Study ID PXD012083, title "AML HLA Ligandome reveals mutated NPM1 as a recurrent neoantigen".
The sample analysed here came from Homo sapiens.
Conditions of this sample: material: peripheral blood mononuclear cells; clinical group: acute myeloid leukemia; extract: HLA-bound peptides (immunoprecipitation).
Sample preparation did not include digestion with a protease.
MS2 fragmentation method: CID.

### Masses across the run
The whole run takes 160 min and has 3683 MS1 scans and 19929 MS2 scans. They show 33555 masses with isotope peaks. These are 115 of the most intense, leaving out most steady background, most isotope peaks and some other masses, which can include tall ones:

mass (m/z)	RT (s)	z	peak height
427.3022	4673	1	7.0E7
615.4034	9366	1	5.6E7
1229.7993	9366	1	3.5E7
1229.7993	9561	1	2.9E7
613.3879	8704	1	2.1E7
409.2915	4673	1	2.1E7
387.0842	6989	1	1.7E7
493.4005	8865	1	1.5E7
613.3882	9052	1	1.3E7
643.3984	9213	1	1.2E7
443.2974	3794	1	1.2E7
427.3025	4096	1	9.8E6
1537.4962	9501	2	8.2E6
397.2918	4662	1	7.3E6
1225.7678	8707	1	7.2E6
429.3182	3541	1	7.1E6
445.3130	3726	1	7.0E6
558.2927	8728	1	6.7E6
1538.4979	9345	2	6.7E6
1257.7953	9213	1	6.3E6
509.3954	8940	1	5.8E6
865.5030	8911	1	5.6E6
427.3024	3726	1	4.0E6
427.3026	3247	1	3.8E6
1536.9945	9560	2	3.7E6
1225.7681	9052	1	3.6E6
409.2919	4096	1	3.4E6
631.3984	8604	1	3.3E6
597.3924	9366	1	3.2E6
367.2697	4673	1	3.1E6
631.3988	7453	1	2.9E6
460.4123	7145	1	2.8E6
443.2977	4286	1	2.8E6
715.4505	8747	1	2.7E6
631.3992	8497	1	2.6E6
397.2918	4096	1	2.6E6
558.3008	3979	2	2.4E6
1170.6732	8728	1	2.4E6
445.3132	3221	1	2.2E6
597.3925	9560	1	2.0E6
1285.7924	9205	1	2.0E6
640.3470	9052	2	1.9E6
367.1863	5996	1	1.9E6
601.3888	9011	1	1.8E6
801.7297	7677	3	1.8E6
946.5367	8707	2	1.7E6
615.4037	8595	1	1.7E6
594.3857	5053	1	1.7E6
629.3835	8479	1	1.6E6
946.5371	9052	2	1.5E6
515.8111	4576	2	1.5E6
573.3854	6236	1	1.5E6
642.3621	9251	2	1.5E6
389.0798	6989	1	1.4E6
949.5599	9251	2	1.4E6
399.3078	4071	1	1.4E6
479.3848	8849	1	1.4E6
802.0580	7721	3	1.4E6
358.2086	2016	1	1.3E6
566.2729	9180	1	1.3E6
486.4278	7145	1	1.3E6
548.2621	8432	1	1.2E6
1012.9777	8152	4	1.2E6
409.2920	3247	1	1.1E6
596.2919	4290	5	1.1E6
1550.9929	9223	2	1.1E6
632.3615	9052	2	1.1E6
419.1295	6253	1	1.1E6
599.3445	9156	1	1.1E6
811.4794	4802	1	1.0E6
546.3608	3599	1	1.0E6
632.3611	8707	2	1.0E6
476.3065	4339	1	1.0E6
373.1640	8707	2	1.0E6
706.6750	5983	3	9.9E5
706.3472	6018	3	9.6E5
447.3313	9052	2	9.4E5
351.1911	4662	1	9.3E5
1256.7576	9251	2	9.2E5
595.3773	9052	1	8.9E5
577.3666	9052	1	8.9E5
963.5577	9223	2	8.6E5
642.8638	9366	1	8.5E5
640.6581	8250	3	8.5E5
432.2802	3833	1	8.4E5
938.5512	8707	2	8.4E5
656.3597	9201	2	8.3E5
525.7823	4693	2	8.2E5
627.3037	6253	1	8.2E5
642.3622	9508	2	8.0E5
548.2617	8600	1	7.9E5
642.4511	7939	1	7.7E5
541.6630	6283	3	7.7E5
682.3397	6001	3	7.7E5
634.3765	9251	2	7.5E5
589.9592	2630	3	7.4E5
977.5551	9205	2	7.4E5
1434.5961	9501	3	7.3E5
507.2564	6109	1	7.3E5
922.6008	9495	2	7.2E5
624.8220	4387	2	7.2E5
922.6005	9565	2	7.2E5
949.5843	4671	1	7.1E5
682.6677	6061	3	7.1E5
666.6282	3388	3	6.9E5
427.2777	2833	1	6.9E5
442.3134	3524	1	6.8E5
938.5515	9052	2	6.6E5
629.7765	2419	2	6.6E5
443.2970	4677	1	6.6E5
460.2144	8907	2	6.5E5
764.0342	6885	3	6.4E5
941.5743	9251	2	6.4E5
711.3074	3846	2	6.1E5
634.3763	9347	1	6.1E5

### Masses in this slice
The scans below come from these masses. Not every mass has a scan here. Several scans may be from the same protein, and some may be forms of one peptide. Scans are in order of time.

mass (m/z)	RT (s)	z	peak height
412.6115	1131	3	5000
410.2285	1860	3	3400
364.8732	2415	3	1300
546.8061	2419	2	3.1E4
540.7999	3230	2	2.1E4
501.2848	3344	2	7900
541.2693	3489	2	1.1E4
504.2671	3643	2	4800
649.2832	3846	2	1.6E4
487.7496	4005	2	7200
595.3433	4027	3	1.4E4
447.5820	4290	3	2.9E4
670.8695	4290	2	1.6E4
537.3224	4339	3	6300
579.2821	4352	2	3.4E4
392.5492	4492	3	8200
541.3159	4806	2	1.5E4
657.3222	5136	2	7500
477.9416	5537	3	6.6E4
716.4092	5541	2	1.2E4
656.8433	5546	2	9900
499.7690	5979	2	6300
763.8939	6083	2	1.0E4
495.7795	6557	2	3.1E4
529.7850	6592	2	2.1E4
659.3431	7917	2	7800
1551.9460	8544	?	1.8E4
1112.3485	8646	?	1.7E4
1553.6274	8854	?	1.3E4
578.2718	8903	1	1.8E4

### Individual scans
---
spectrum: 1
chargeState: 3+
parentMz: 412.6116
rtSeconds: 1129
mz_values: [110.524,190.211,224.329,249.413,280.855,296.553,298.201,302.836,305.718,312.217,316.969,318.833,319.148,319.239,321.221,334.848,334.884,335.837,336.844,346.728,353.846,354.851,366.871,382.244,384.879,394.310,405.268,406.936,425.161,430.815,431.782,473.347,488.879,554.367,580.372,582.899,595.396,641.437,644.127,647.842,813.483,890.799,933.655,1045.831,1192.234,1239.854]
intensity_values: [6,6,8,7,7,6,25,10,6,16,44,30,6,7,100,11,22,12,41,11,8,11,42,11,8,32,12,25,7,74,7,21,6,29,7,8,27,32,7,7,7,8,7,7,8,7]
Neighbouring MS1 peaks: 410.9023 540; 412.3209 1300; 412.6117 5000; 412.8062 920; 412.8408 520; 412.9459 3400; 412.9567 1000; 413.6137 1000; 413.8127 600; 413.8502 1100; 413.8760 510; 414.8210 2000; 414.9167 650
Fragment assignments:
ion	m/z
y6(2+)	321.221
y6	641.437
y11(2+)	554.367
b6	595.396
b6(2+)	298.201
p-NH3(3+)	406.936
y4	473.347
y8(2+)	405.268
b7(2+)	346.728
b8(2+)	382.244
b9(2+)	431.782
First choice: KKVAPAPAVVKK
Confidence: 99%

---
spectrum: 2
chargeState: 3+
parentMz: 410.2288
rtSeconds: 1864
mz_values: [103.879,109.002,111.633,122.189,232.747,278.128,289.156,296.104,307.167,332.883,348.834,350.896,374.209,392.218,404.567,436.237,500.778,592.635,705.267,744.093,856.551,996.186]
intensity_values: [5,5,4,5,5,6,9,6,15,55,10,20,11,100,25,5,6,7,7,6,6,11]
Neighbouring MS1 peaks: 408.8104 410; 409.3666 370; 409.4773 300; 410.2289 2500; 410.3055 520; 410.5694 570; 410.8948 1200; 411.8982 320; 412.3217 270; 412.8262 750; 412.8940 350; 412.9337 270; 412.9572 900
Fragment assignments: none made
First choice: no reliable match

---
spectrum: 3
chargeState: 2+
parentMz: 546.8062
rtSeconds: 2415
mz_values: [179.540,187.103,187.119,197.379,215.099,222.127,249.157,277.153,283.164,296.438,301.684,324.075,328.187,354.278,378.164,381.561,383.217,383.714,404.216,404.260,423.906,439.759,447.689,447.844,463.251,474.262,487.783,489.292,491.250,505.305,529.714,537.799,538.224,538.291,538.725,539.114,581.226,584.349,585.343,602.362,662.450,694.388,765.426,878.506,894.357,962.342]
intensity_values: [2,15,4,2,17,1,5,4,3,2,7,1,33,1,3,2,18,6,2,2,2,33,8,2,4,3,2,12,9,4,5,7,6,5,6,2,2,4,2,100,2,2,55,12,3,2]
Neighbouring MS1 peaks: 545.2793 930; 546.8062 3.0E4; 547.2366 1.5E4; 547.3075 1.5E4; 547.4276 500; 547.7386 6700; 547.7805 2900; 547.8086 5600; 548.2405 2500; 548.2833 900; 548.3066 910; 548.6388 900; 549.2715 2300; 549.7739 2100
Fragment assignments:
ion	m/z
y5	602.362
y6	765.426
y7(2+)	439.759
b3	328.187
y6(2+)	383.217
b2	215.099
y7	878.506
y8(2+)	489.292
b4	491.250
y5(2+)	301.684
p-H2O(2+)	537.799
internal-IY-CO	249.157
p-NH3(2+)	538.291
y4	505.305
a4	463.251
internal-IY	277.153
y5-H2O	584.349
y5-NH3	585.343
y3	404.260
First choice: DVIYPTRTK
Confidence: 99%

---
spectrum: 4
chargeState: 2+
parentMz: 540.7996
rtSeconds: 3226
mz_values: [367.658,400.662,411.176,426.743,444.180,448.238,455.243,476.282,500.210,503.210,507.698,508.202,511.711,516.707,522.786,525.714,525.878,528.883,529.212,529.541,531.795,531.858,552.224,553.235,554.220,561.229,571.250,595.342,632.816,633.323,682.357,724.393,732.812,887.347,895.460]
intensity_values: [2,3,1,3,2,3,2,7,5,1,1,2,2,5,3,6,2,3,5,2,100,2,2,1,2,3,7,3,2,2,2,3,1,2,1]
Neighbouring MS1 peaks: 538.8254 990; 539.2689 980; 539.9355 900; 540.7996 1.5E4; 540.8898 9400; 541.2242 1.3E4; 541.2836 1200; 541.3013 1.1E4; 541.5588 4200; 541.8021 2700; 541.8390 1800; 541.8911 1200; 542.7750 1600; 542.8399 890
Fragment assignments:
ion	m/z
p-H2O(2+)	531.795
y8(2+)	476.282
y6	724.393
y5	595.342
y7(2+)	426.743
b5	633.323
First choice: EVKEFLSTK
Confidence: 95%

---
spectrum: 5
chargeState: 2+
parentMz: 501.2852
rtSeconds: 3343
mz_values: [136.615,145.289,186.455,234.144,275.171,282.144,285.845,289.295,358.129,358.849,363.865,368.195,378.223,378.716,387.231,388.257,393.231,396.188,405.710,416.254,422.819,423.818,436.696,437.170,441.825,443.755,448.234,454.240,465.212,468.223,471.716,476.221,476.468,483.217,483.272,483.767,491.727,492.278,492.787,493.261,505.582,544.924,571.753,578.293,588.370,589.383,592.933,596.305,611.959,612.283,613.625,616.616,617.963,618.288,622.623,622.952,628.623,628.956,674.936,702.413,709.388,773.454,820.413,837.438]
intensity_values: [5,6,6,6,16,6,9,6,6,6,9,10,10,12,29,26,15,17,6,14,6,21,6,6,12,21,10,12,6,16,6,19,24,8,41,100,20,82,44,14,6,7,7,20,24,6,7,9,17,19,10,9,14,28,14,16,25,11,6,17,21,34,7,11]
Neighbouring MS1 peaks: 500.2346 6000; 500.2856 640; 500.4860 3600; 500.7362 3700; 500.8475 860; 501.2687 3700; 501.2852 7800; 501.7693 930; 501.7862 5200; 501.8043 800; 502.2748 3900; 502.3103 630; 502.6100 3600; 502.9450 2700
Fragment assignments:
ion	m/z
p-H2O(2+)	492.278
y7	773.454
y7(2+)	387.231
y3	388.257
y5	588.370
b7-H2O	709.388
y6	702.413
b4-H2O	396.188
y2	275.171
y7-NH3(2+)	378.716
b8-H2O	837.438
y7-H2O(2+)	378.223
b6-H2O	596.305
b5-H2O	483.217
b3-H2O	282.144
First choice: EVANSILQK
Confidence: 95%

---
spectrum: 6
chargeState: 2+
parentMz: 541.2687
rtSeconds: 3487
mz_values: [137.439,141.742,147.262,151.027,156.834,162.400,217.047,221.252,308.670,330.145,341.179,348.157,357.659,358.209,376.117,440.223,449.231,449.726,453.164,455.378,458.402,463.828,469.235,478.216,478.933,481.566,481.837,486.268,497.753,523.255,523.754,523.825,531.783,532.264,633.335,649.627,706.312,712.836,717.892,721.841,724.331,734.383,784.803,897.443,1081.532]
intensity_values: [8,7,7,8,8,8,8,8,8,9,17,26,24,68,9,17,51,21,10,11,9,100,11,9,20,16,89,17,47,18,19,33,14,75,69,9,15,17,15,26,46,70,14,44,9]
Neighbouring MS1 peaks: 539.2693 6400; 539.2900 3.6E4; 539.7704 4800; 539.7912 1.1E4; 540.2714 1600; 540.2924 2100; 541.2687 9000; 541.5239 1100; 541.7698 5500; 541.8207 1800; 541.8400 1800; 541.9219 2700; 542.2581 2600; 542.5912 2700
Fragment assignments:
ion	m/z
p-H2O(2+)	532.264
y6	734.383
y5	633.335
y3	358.209
y7(2+)	449.231
y8(2+)	497.753
b6	724.331
y7	897.443
b3	348.157
y4	486.268
y3-NH3	341.179
y7-H2O(2+)	440.223
b6-H2O	706.312
y4-NH3	469.235
b3-H2O	330.145
p	1081.532
First choice: SPYTFQPNK
Confidence: 99%

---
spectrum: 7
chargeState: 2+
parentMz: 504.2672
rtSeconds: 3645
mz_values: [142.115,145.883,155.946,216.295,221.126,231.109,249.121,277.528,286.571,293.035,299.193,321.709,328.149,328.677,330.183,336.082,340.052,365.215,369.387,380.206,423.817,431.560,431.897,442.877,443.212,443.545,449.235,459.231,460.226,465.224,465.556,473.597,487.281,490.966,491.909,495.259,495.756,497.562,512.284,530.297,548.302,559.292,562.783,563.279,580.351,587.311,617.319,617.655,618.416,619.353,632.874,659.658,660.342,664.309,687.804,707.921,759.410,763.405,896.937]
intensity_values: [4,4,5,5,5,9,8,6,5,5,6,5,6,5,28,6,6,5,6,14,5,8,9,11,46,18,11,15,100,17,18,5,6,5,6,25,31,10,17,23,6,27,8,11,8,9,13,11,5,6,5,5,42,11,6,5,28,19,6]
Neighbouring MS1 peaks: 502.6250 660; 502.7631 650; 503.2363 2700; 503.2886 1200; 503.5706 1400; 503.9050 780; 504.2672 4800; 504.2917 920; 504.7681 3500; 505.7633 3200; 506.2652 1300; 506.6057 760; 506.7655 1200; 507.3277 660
Fragment assignments:
ion	m/z
y4	460.226
y6	660.342
p-NH3(2+)	495.756
b3-H2O	330.183
y7	759.410
y5	559.292
p-H2O(2+)	495.259
b5-H2O	530.297
y7(2+)	380.206
b4	449.235
b2-H2O	231.109
b6-H2O	587.311
b2	249.121
b5	548.302
a2	221.126
First choice: FTVTVGNNR
Confidence: 99%

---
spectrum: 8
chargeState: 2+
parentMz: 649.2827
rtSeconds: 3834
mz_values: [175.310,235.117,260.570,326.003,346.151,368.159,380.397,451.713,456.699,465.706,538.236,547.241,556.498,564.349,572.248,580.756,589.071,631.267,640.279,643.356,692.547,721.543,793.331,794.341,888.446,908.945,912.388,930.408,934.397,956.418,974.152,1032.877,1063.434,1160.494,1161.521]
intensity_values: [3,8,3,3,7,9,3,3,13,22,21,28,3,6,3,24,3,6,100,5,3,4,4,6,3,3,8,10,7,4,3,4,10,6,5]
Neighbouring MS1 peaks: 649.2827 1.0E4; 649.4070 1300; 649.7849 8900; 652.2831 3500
Fragment assignments:
ion	m/z
p-H2O(2+)	640.279
b10(2+)	547.241
y10(2+)	580.756
b9(2+)	465.706
b10-H2O(2+)	538.236
b9-H2O(2+)	456.699
b9	930.408
y9	1063.434
y2	368.159
b9-H2O	912.388
b2	235.117
y8	934.397
b3-H2O	346.151
y10	1160.494
First choice: HPESPSTGHYW
Confidence: 99%

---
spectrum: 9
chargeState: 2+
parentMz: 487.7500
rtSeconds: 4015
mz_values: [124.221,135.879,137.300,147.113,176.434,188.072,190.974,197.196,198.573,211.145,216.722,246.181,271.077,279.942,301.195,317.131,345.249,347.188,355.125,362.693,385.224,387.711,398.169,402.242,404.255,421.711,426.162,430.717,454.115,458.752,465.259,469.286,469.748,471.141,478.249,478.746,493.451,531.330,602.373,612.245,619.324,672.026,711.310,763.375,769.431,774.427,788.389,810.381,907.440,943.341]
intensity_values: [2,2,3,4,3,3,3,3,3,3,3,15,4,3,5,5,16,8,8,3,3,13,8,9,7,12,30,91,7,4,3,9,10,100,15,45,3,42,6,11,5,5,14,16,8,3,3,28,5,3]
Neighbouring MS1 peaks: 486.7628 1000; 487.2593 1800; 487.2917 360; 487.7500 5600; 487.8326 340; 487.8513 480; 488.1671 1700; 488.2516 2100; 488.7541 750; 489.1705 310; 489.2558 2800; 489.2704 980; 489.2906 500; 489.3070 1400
Fragment assignments:
ion	m/z
p-H2O(2+)	478.746
y4	531.330
b5-H2O	426.162
b8-H2O	810.381
y3	345.249
y2	246.181
b7-H2O	711.310
y7(2+)	387.711
b6-H2O	612.245
b4-H2O	355.125
y5	602.373
y1	147.113
y7	774.427
internal-WVV	385.224
First choice: EADGAWVVK
Confidence: 99%

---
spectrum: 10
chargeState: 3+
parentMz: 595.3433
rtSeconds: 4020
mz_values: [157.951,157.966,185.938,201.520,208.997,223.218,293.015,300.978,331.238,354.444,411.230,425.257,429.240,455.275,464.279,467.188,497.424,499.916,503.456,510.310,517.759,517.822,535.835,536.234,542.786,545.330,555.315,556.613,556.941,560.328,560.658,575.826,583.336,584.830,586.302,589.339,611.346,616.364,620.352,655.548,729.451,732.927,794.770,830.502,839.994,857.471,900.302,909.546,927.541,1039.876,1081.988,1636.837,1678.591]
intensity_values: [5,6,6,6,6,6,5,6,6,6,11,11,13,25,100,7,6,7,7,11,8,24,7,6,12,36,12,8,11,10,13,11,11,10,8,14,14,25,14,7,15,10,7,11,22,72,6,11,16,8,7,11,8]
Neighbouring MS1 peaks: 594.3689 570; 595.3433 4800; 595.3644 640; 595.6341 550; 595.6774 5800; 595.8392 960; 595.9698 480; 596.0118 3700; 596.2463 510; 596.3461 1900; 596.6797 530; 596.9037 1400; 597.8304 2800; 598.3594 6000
Fragment assignments:
ion	m/z
y9(2+)	464.279
b8	857.471
y5	545.330
y6	616.364
y9-H2O(2+)	455.275
b16(2+)	839.994
y9	927.541
y7	729.451
b12(2+)	620.352
b12-H2O(2+)	611.346
p-H2O(3+)	589.339
b8(2+)	429.240
internal-PKETV	555.315
y8	830.502
b5-H2O	510.310
y9-H2O	909.546
b11-H2O(2+)	575.826
b11(2+)	584.830
b14(2+)	732.927
First choice: SSKPKETVPTLAPKTLS
Confidence: 90%

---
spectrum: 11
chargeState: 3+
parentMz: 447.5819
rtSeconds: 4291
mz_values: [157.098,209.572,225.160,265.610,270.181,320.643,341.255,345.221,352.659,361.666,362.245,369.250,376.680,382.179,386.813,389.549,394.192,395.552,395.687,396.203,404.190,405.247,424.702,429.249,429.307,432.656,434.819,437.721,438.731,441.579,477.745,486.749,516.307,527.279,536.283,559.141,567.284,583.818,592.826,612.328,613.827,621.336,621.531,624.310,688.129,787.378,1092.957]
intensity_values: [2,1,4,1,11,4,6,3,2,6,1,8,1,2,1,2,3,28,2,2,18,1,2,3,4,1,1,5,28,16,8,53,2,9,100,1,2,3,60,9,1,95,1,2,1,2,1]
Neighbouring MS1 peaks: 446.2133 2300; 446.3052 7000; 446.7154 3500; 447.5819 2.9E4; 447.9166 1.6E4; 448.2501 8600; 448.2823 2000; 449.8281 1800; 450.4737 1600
Fragment assignments:
ion	m/z
y10(2+)	536.283
y12(2+)	621.336
y11(2+)	592.826
y9(2+)	486.749
y11(3+)	395.552
p-H2O(3+)	441.579
b3	270.181
y10-H2O(2+)	527.279
y12-H2O(2+)	612.328
b4	369.250
y9-H2O(2+)	477.745
a4	341.255
y11-H2O(2+)	583.818
y7(2+)	394.192
b9-H2O(2+)	429.249
y7	787.378
b2	157.098
y6	624.310
b10(2+)	516.307
y5	567.284
First choice: VGIVGKYGTRYGA
Confidence: 99%

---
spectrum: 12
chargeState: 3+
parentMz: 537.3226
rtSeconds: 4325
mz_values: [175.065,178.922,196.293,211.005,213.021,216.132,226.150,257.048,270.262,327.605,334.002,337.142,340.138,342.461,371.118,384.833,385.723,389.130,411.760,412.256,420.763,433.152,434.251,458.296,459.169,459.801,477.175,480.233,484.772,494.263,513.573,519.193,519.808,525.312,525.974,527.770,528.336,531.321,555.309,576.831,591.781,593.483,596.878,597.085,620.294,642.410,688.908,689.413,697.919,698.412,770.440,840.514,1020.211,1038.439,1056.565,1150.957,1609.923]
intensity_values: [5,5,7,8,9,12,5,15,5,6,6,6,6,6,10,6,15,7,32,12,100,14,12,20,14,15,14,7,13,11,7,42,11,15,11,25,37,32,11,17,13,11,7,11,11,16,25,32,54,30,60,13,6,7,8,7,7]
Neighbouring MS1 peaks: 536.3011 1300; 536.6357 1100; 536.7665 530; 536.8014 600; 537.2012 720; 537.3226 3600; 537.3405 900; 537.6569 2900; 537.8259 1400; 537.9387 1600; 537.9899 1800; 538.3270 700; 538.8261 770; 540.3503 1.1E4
Fragment assignments:
ion	m/z
y8(2+)	420.763
b7	770.440
y13(2+)	697.919
b13(2+)	689.413
p-H2O(3+)	531.321
y8-H2O(2+)	411.760
y13-H2O(2+)	688.908
y4	458.296
b11(2+)	576.831
y6	642.410
b7(2+)	385.723
b9(2+)	484.772
y8	840.514
b2	216.132
y8-NH3(2+)	412.256
b8(2+)	434.251
internal-PKETV	555.309
First choice: SKPKETVPTLAPKTL
Confidence: 90%

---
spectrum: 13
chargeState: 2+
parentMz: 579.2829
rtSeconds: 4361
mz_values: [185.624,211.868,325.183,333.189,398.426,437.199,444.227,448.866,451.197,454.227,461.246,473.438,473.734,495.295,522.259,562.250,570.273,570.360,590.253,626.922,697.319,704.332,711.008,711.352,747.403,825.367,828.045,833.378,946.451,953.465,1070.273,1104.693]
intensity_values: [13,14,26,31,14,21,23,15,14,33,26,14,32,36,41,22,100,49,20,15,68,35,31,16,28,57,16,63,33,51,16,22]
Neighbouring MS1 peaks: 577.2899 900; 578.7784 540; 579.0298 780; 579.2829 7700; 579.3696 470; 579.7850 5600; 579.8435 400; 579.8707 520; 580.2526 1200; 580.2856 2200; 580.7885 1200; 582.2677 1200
Fragment assignments:
ion	m/z
p-H2O(2+)	570.273
b6	697.319
y6	833.378
b7	825.367
b8	953.465
y8(2+)	522.259
y5	704.332
y7	946.451
b4	454.227
y7(2+)	473.734
y2	333.189
y3	461.246
b3	325.183
y3-NH3	444.227
b4-NH3	437.199
First choice: NPIEQDQKW
Confidence: 99%

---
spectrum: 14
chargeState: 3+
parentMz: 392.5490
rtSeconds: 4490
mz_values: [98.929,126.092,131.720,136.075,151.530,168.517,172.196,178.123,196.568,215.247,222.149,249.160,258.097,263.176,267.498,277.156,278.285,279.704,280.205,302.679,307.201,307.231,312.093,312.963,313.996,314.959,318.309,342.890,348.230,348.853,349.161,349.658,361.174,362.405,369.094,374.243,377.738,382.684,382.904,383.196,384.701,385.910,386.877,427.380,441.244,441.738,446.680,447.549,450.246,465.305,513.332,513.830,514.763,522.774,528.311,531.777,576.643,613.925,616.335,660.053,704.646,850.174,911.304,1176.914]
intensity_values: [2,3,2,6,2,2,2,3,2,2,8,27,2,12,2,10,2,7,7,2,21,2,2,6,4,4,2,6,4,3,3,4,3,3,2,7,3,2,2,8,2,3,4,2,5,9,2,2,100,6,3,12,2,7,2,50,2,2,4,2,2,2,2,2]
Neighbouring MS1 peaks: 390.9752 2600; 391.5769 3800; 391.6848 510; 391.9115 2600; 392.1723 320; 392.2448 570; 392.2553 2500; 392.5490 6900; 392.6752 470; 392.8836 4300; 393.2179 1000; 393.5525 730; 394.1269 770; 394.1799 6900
Fragment assignments: none made
First choice: none found

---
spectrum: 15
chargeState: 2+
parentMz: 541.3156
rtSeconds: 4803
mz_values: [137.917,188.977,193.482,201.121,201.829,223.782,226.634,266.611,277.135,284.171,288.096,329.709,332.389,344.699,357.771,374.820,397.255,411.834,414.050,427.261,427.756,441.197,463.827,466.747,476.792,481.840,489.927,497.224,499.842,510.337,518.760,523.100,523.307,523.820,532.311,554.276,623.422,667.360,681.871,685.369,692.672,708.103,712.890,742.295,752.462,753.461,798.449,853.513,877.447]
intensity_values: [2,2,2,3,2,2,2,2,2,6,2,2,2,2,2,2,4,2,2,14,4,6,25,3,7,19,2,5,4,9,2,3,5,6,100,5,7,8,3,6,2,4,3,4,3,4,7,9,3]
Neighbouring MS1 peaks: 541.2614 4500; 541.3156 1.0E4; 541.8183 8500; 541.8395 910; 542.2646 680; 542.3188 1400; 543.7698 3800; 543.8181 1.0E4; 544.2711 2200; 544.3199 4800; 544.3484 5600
Fragment assignments:
ion	m/z
p-H2O(2+)	532.311
y7(2+)	427.261
y7	853.513
y4	510.337
b6-H2O	667.360
b7	798.449
y8(2+)	476.792
y5	623.422
b6	685.369
b4-H2O	441.197
y2	284.171
b5-H2O	554.276
y3	397.255
y6	752.462
a2	201.121
First choice: EVTELLLKH
Confidence: 99%

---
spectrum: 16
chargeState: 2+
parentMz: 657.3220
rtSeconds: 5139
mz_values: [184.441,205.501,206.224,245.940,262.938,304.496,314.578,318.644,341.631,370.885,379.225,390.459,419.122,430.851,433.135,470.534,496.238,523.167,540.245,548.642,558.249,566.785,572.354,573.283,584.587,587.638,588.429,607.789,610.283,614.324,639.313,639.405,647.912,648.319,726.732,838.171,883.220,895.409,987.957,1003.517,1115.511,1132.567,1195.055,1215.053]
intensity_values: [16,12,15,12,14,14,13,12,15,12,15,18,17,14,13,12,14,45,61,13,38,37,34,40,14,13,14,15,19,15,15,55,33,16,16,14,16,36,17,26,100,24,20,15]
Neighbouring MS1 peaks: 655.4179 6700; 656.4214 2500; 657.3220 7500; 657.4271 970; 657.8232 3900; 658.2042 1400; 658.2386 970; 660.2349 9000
Fragment assignments:
ion	m/z
y10	1115.511
y10(2+)	558.249
b11(2+)	566.785
y8	895.409
b10	1003.517
b11	1132.567
y5	610.283
p-H2O(2+)	648.319
y11(2+)	607.789
y4	496.238
First choice: VVGYGDLNGKEY
Confidence: 99%

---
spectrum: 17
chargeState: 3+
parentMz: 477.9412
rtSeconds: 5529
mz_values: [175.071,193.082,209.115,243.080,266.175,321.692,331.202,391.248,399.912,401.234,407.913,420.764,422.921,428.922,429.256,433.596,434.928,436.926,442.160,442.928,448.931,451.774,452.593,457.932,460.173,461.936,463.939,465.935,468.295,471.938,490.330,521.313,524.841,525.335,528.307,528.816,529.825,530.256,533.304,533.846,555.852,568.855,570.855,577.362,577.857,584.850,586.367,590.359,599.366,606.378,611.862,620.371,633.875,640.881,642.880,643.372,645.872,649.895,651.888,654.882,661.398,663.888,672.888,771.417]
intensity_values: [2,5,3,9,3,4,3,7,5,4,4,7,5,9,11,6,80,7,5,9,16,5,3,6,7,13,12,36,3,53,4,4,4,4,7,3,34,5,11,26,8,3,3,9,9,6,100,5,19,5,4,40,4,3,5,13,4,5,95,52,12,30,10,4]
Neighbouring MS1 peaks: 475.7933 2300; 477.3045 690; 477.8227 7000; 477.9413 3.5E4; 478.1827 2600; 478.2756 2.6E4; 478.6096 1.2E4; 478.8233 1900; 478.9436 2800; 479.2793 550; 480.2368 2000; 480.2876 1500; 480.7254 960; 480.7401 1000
Fragment assignments:
ion	m/z
y10(2+)	586.367
y11(2+)	651.888
y11(3+)	434.928
p-H2O(3+)	471.938
b11-H2O(2+)	654.882
b10(2+)	620.371
y9(2+)	529.825
b11(2+)	663.888
y6	661.398
y5	533.304
y10-NH3(2+)	577.857
y10-H2O(2+)	577.362
b2-H2O	243.080
b8(2+)	528.307
y10(3+)	391.248
b9(2+)	584.850
y11-H2O(2+)	642.880
y8(2+)	451.774
y2	193.082
b6	771.417
b10-NH3(2+)	611.862
y9-NH3(2+)	521.313
internal-MLR	401.234
y6(2+)	331.202
y2-H2O	175.071
First choice: [+42.0106]-SMLRLQKRLASS
Confidence: 99%

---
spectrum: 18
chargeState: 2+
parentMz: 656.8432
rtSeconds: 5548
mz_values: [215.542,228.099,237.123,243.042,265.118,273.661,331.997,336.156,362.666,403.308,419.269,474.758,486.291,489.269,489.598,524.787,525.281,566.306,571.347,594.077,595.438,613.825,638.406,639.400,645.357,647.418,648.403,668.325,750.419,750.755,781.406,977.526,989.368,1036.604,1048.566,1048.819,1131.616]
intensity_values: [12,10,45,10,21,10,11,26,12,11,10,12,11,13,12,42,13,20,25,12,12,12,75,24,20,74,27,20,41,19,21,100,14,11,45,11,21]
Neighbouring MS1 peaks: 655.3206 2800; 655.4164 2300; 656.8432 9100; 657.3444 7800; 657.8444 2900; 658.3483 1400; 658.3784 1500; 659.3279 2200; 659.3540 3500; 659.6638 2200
Fragment assignments:
ion	m/z
y9	977.526
y10	1048.566
a2	237.123
y10(2+)	524.787
b3	336.156
b11	1131.616
y7	781.406
b2	265.118
y6	668.325
b6	645.357
b11(2+)	566.306
y9(2+)	489.269
First choice: TYAPVISAEKAY
Confidence: 90%

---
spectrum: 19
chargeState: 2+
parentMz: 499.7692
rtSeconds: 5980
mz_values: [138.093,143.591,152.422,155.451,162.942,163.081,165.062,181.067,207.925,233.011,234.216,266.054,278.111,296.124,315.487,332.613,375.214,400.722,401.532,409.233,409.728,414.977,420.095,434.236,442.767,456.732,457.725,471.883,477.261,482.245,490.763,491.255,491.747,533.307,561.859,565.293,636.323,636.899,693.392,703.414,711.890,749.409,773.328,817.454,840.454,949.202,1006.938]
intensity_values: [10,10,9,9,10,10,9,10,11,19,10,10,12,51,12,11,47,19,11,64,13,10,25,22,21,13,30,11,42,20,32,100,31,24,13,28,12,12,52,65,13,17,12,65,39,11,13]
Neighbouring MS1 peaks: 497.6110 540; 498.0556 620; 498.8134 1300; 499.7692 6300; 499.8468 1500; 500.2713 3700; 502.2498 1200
Fragment assignments:
ion	m/z
p-NH3(2+)	491.255
b8	817.454
b7	703.414
b8(2+)	409.233
y6	693.392
y2	296.124
y7	840.454
p-H2O(2+)	490.763
y5	565.293
b5	533.307
b4	434.236
b8-NH3(2+)	400.722
y2-H2O	278.111
First choice: TGFKVGINY
Confidence: 99%

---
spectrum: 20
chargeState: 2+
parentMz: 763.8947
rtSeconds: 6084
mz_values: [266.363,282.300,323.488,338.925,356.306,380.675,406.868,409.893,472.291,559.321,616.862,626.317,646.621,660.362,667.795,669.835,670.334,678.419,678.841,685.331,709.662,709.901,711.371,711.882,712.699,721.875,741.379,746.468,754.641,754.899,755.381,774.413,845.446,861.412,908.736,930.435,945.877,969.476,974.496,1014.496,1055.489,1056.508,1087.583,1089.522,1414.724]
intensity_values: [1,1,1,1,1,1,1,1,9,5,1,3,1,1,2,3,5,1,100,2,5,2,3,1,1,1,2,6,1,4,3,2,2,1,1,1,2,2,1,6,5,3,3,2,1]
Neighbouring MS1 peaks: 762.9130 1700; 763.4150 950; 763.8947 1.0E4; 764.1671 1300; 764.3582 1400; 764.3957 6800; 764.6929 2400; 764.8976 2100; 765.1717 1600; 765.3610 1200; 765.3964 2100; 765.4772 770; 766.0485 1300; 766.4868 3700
Fragment assignments:
ion	m/z
y13(2+)	678.841
y4	472.291
y5	559.321
b11	1055.489
y13-NH3(2+)	670.334
p-H2O(2+)	754.899
b14(2+)	711.371
y13-H2O(2+)	669.835
p-NH3(2+)	755.381
y10	1089.522
y8	845.446
y7	774.413
y9	974.496
y6	660.362
First choice: GIPGLDEANTSPRLS
Confidence: 99%

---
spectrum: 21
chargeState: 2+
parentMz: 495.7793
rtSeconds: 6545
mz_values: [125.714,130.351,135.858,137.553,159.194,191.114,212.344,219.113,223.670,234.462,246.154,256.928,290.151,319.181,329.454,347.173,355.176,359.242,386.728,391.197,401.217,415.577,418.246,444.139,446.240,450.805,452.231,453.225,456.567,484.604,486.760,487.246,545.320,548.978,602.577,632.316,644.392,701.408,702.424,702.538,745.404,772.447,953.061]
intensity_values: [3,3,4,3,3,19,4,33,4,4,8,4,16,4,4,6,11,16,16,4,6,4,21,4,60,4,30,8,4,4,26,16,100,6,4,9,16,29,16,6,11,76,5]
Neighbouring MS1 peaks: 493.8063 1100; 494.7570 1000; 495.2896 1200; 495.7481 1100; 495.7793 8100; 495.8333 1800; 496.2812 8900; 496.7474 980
Fragment assignments:
ion	m/z
y4	545.320
y7	772.447
b5	446.240
b2	219.113
y6	701.408
a5	418.246
y5	644.392
y7(2+)	386.728
b3	290.151
y3	359.242
b7	745.404
b6	632.316
y2	246.154
b4	347.173
First choice: FAAGVWLAR
Confidence: 99%

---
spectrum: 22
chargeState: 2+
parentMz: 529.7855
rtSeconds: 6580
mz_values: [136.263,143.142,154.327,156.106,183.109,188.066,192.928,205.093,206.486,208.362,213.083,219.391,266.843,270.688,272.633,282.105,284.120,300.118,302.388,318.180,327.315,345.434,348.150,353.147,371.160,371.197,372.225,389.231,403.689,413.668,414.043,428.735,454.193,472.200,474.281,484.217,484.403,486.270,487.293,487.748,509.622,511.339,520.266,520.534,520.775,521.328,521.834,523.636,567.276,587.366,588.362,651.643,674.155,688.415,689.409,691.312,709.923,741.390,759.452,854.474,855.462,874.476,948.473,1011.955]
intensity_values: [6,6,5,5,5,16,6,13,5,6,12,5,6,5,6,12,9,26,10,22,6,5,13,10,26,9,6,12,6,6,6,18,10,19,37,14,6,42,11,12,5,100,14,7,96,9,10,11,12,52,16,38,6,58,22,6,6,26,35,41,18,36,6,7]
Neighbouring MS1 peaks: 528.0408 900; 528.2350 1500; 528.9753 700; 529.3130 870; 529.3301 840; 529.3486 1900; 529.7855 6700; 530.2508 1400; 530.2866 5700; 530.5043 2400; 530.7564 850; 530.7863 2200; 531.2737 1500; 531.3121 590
Fragment assignments:
ion	m/z
p-H2O(2+)	520.775
y5	688.415
y4	587.366
y8(2+)	486.270
b8	854.474
y3	474.281
y7	874.476
y6	759.452
b7	741.390
b3	300.118
b4	371.160
y2	318.180
b5	472.200
y7-H2O(2+)	428.735
y1	205.093
b6-H2O	567.276
b3-H2O	282.105
b5-H2O	454.193
b4-H2O	353.147
b7(2+)	371.197
First choice: SPDATIRIW
Confidence: 99%

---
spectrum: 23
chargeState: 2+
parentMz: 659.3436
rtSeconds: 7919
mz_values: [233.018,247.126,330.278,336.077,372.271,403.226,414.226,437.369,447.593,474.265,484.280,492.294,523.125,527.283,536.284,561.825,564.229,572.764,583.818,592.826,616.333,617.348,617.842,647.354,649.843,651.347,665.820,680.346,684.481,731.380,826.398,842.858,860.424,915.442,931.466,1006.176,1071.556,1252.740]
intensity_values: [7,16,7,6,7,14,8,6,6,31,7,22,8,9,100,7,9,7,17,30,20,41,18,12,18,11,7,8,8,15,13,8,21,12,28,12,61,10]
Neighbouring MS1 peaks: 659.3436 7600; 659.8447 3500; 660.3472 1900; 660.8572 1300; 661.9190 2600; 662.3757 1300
Fragment assignments:
ion	m/z
b10(2+)	536.284
b10	1071.556
y4	474.265
b11(2+)	592.826
y8	931.466
y7	860.424
b11-H2O(2+)	583.818
y2	247.126
y6	731.380
y3	403.226
b8-H2O	826.398
b9	915.442
b10-H2O(2+)	527.283
internal-WAR	414.226
First choice: TTAIAEAWARLD
Confidence: 99%

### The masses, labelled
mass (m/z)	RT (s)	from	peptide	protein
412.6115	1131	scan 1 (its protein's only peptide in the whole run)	KKVAPAPAVVKK	RPL7A (rests on one peptide)
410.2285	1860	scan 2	unlabelled	-
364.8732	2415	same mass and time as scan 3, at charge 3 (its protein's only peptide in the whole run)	DVIYPTRTK	RBM43 (rests on one peptide)
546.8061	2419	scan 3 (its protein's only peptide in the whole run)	DVIYPTRTK	RBM43 (rests on one peptide)
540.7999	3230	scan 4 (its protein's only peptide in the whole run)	EVKEFLSTK	AFF1 (rests on one peptide)
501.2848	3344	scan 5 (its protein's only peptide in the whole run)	EVANSILQK	NT5C3A (rests on one peptide)
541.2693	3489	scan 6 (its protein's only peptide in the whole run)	SPYTFQPNK	RBMS1 (rests on one peptide)
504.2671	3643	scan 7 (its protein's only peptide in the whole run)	FTVTVGNNR	TPP2 (rests on one peptide)
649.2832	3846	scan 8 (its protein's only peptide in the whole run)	HPESPSTGHYW	MGA (rests on one peptide)
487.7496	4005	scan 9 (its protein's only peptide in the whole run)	EADGAWVVK	STK38L (rests on one peptide)
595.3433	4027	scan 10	SSKPKETVPTLAPKTLS	PCNP
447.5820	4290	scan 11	VGIVGKYGTRYGA	RPL37A
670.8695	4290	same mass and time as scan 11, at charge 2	VGIVGKYGTRYGA	RPL37A
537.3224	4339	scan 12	SKPKETVPTLAPKTL	PCNP
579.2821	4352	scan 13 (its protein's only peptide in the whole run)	NPIEQDQKW	SMG1 (rests on one peptide)
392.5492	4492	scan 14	unlabelled	-
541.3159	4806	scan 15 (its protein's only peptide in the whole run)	EVTELLLKH	TNKS (rests on one peptide)
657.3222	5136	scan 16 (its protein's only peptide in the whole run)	VVGYGDLNGKEY	CTSS (rests on one peptide)
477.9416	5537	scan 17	[+42.0106]-SMLRLQKRLASS	RPL19
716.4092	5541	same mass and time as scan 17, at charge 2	[+42.0106]-SMLRLQKRLASS	RPL19
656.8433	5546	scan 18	TYAPVISAEKAY	TUBA1B (or a close relative)
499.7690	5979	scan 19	TGFKVGINY	TUBA1B (or a close relative)
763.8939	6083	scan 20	GIPGLDEANTSPRLS	DOCK2
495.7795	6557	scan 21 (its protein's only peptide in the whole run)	FAAGVWLAR	TOMM6 (rests on one peptide)
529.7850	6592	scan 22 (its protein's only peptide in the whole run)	SPDATIRIW	PRPF19 (rests on one peptide)
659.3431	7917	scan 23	TTAIAEAWARLD	TUBA1B (or a close relative)
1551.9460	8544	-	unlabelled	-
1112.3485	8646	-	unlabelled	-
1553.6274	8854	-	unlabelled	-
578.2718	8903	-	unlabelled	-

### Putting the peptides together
- Scans 10 and 12: 2 peptides of PEST proteolytic signal-containing nuclear protein (PCNP, Q8WW12). These scans cover residues 92-108 of its 178 residues.
- Scans 18, 19 and 23: 3 peptides of Tubulin alpha-1B chain (TUBA1B, P68363). These scans cover residues 271-282, 349-357 and 381-392 of its 451 residues. Each could also come from a close relative.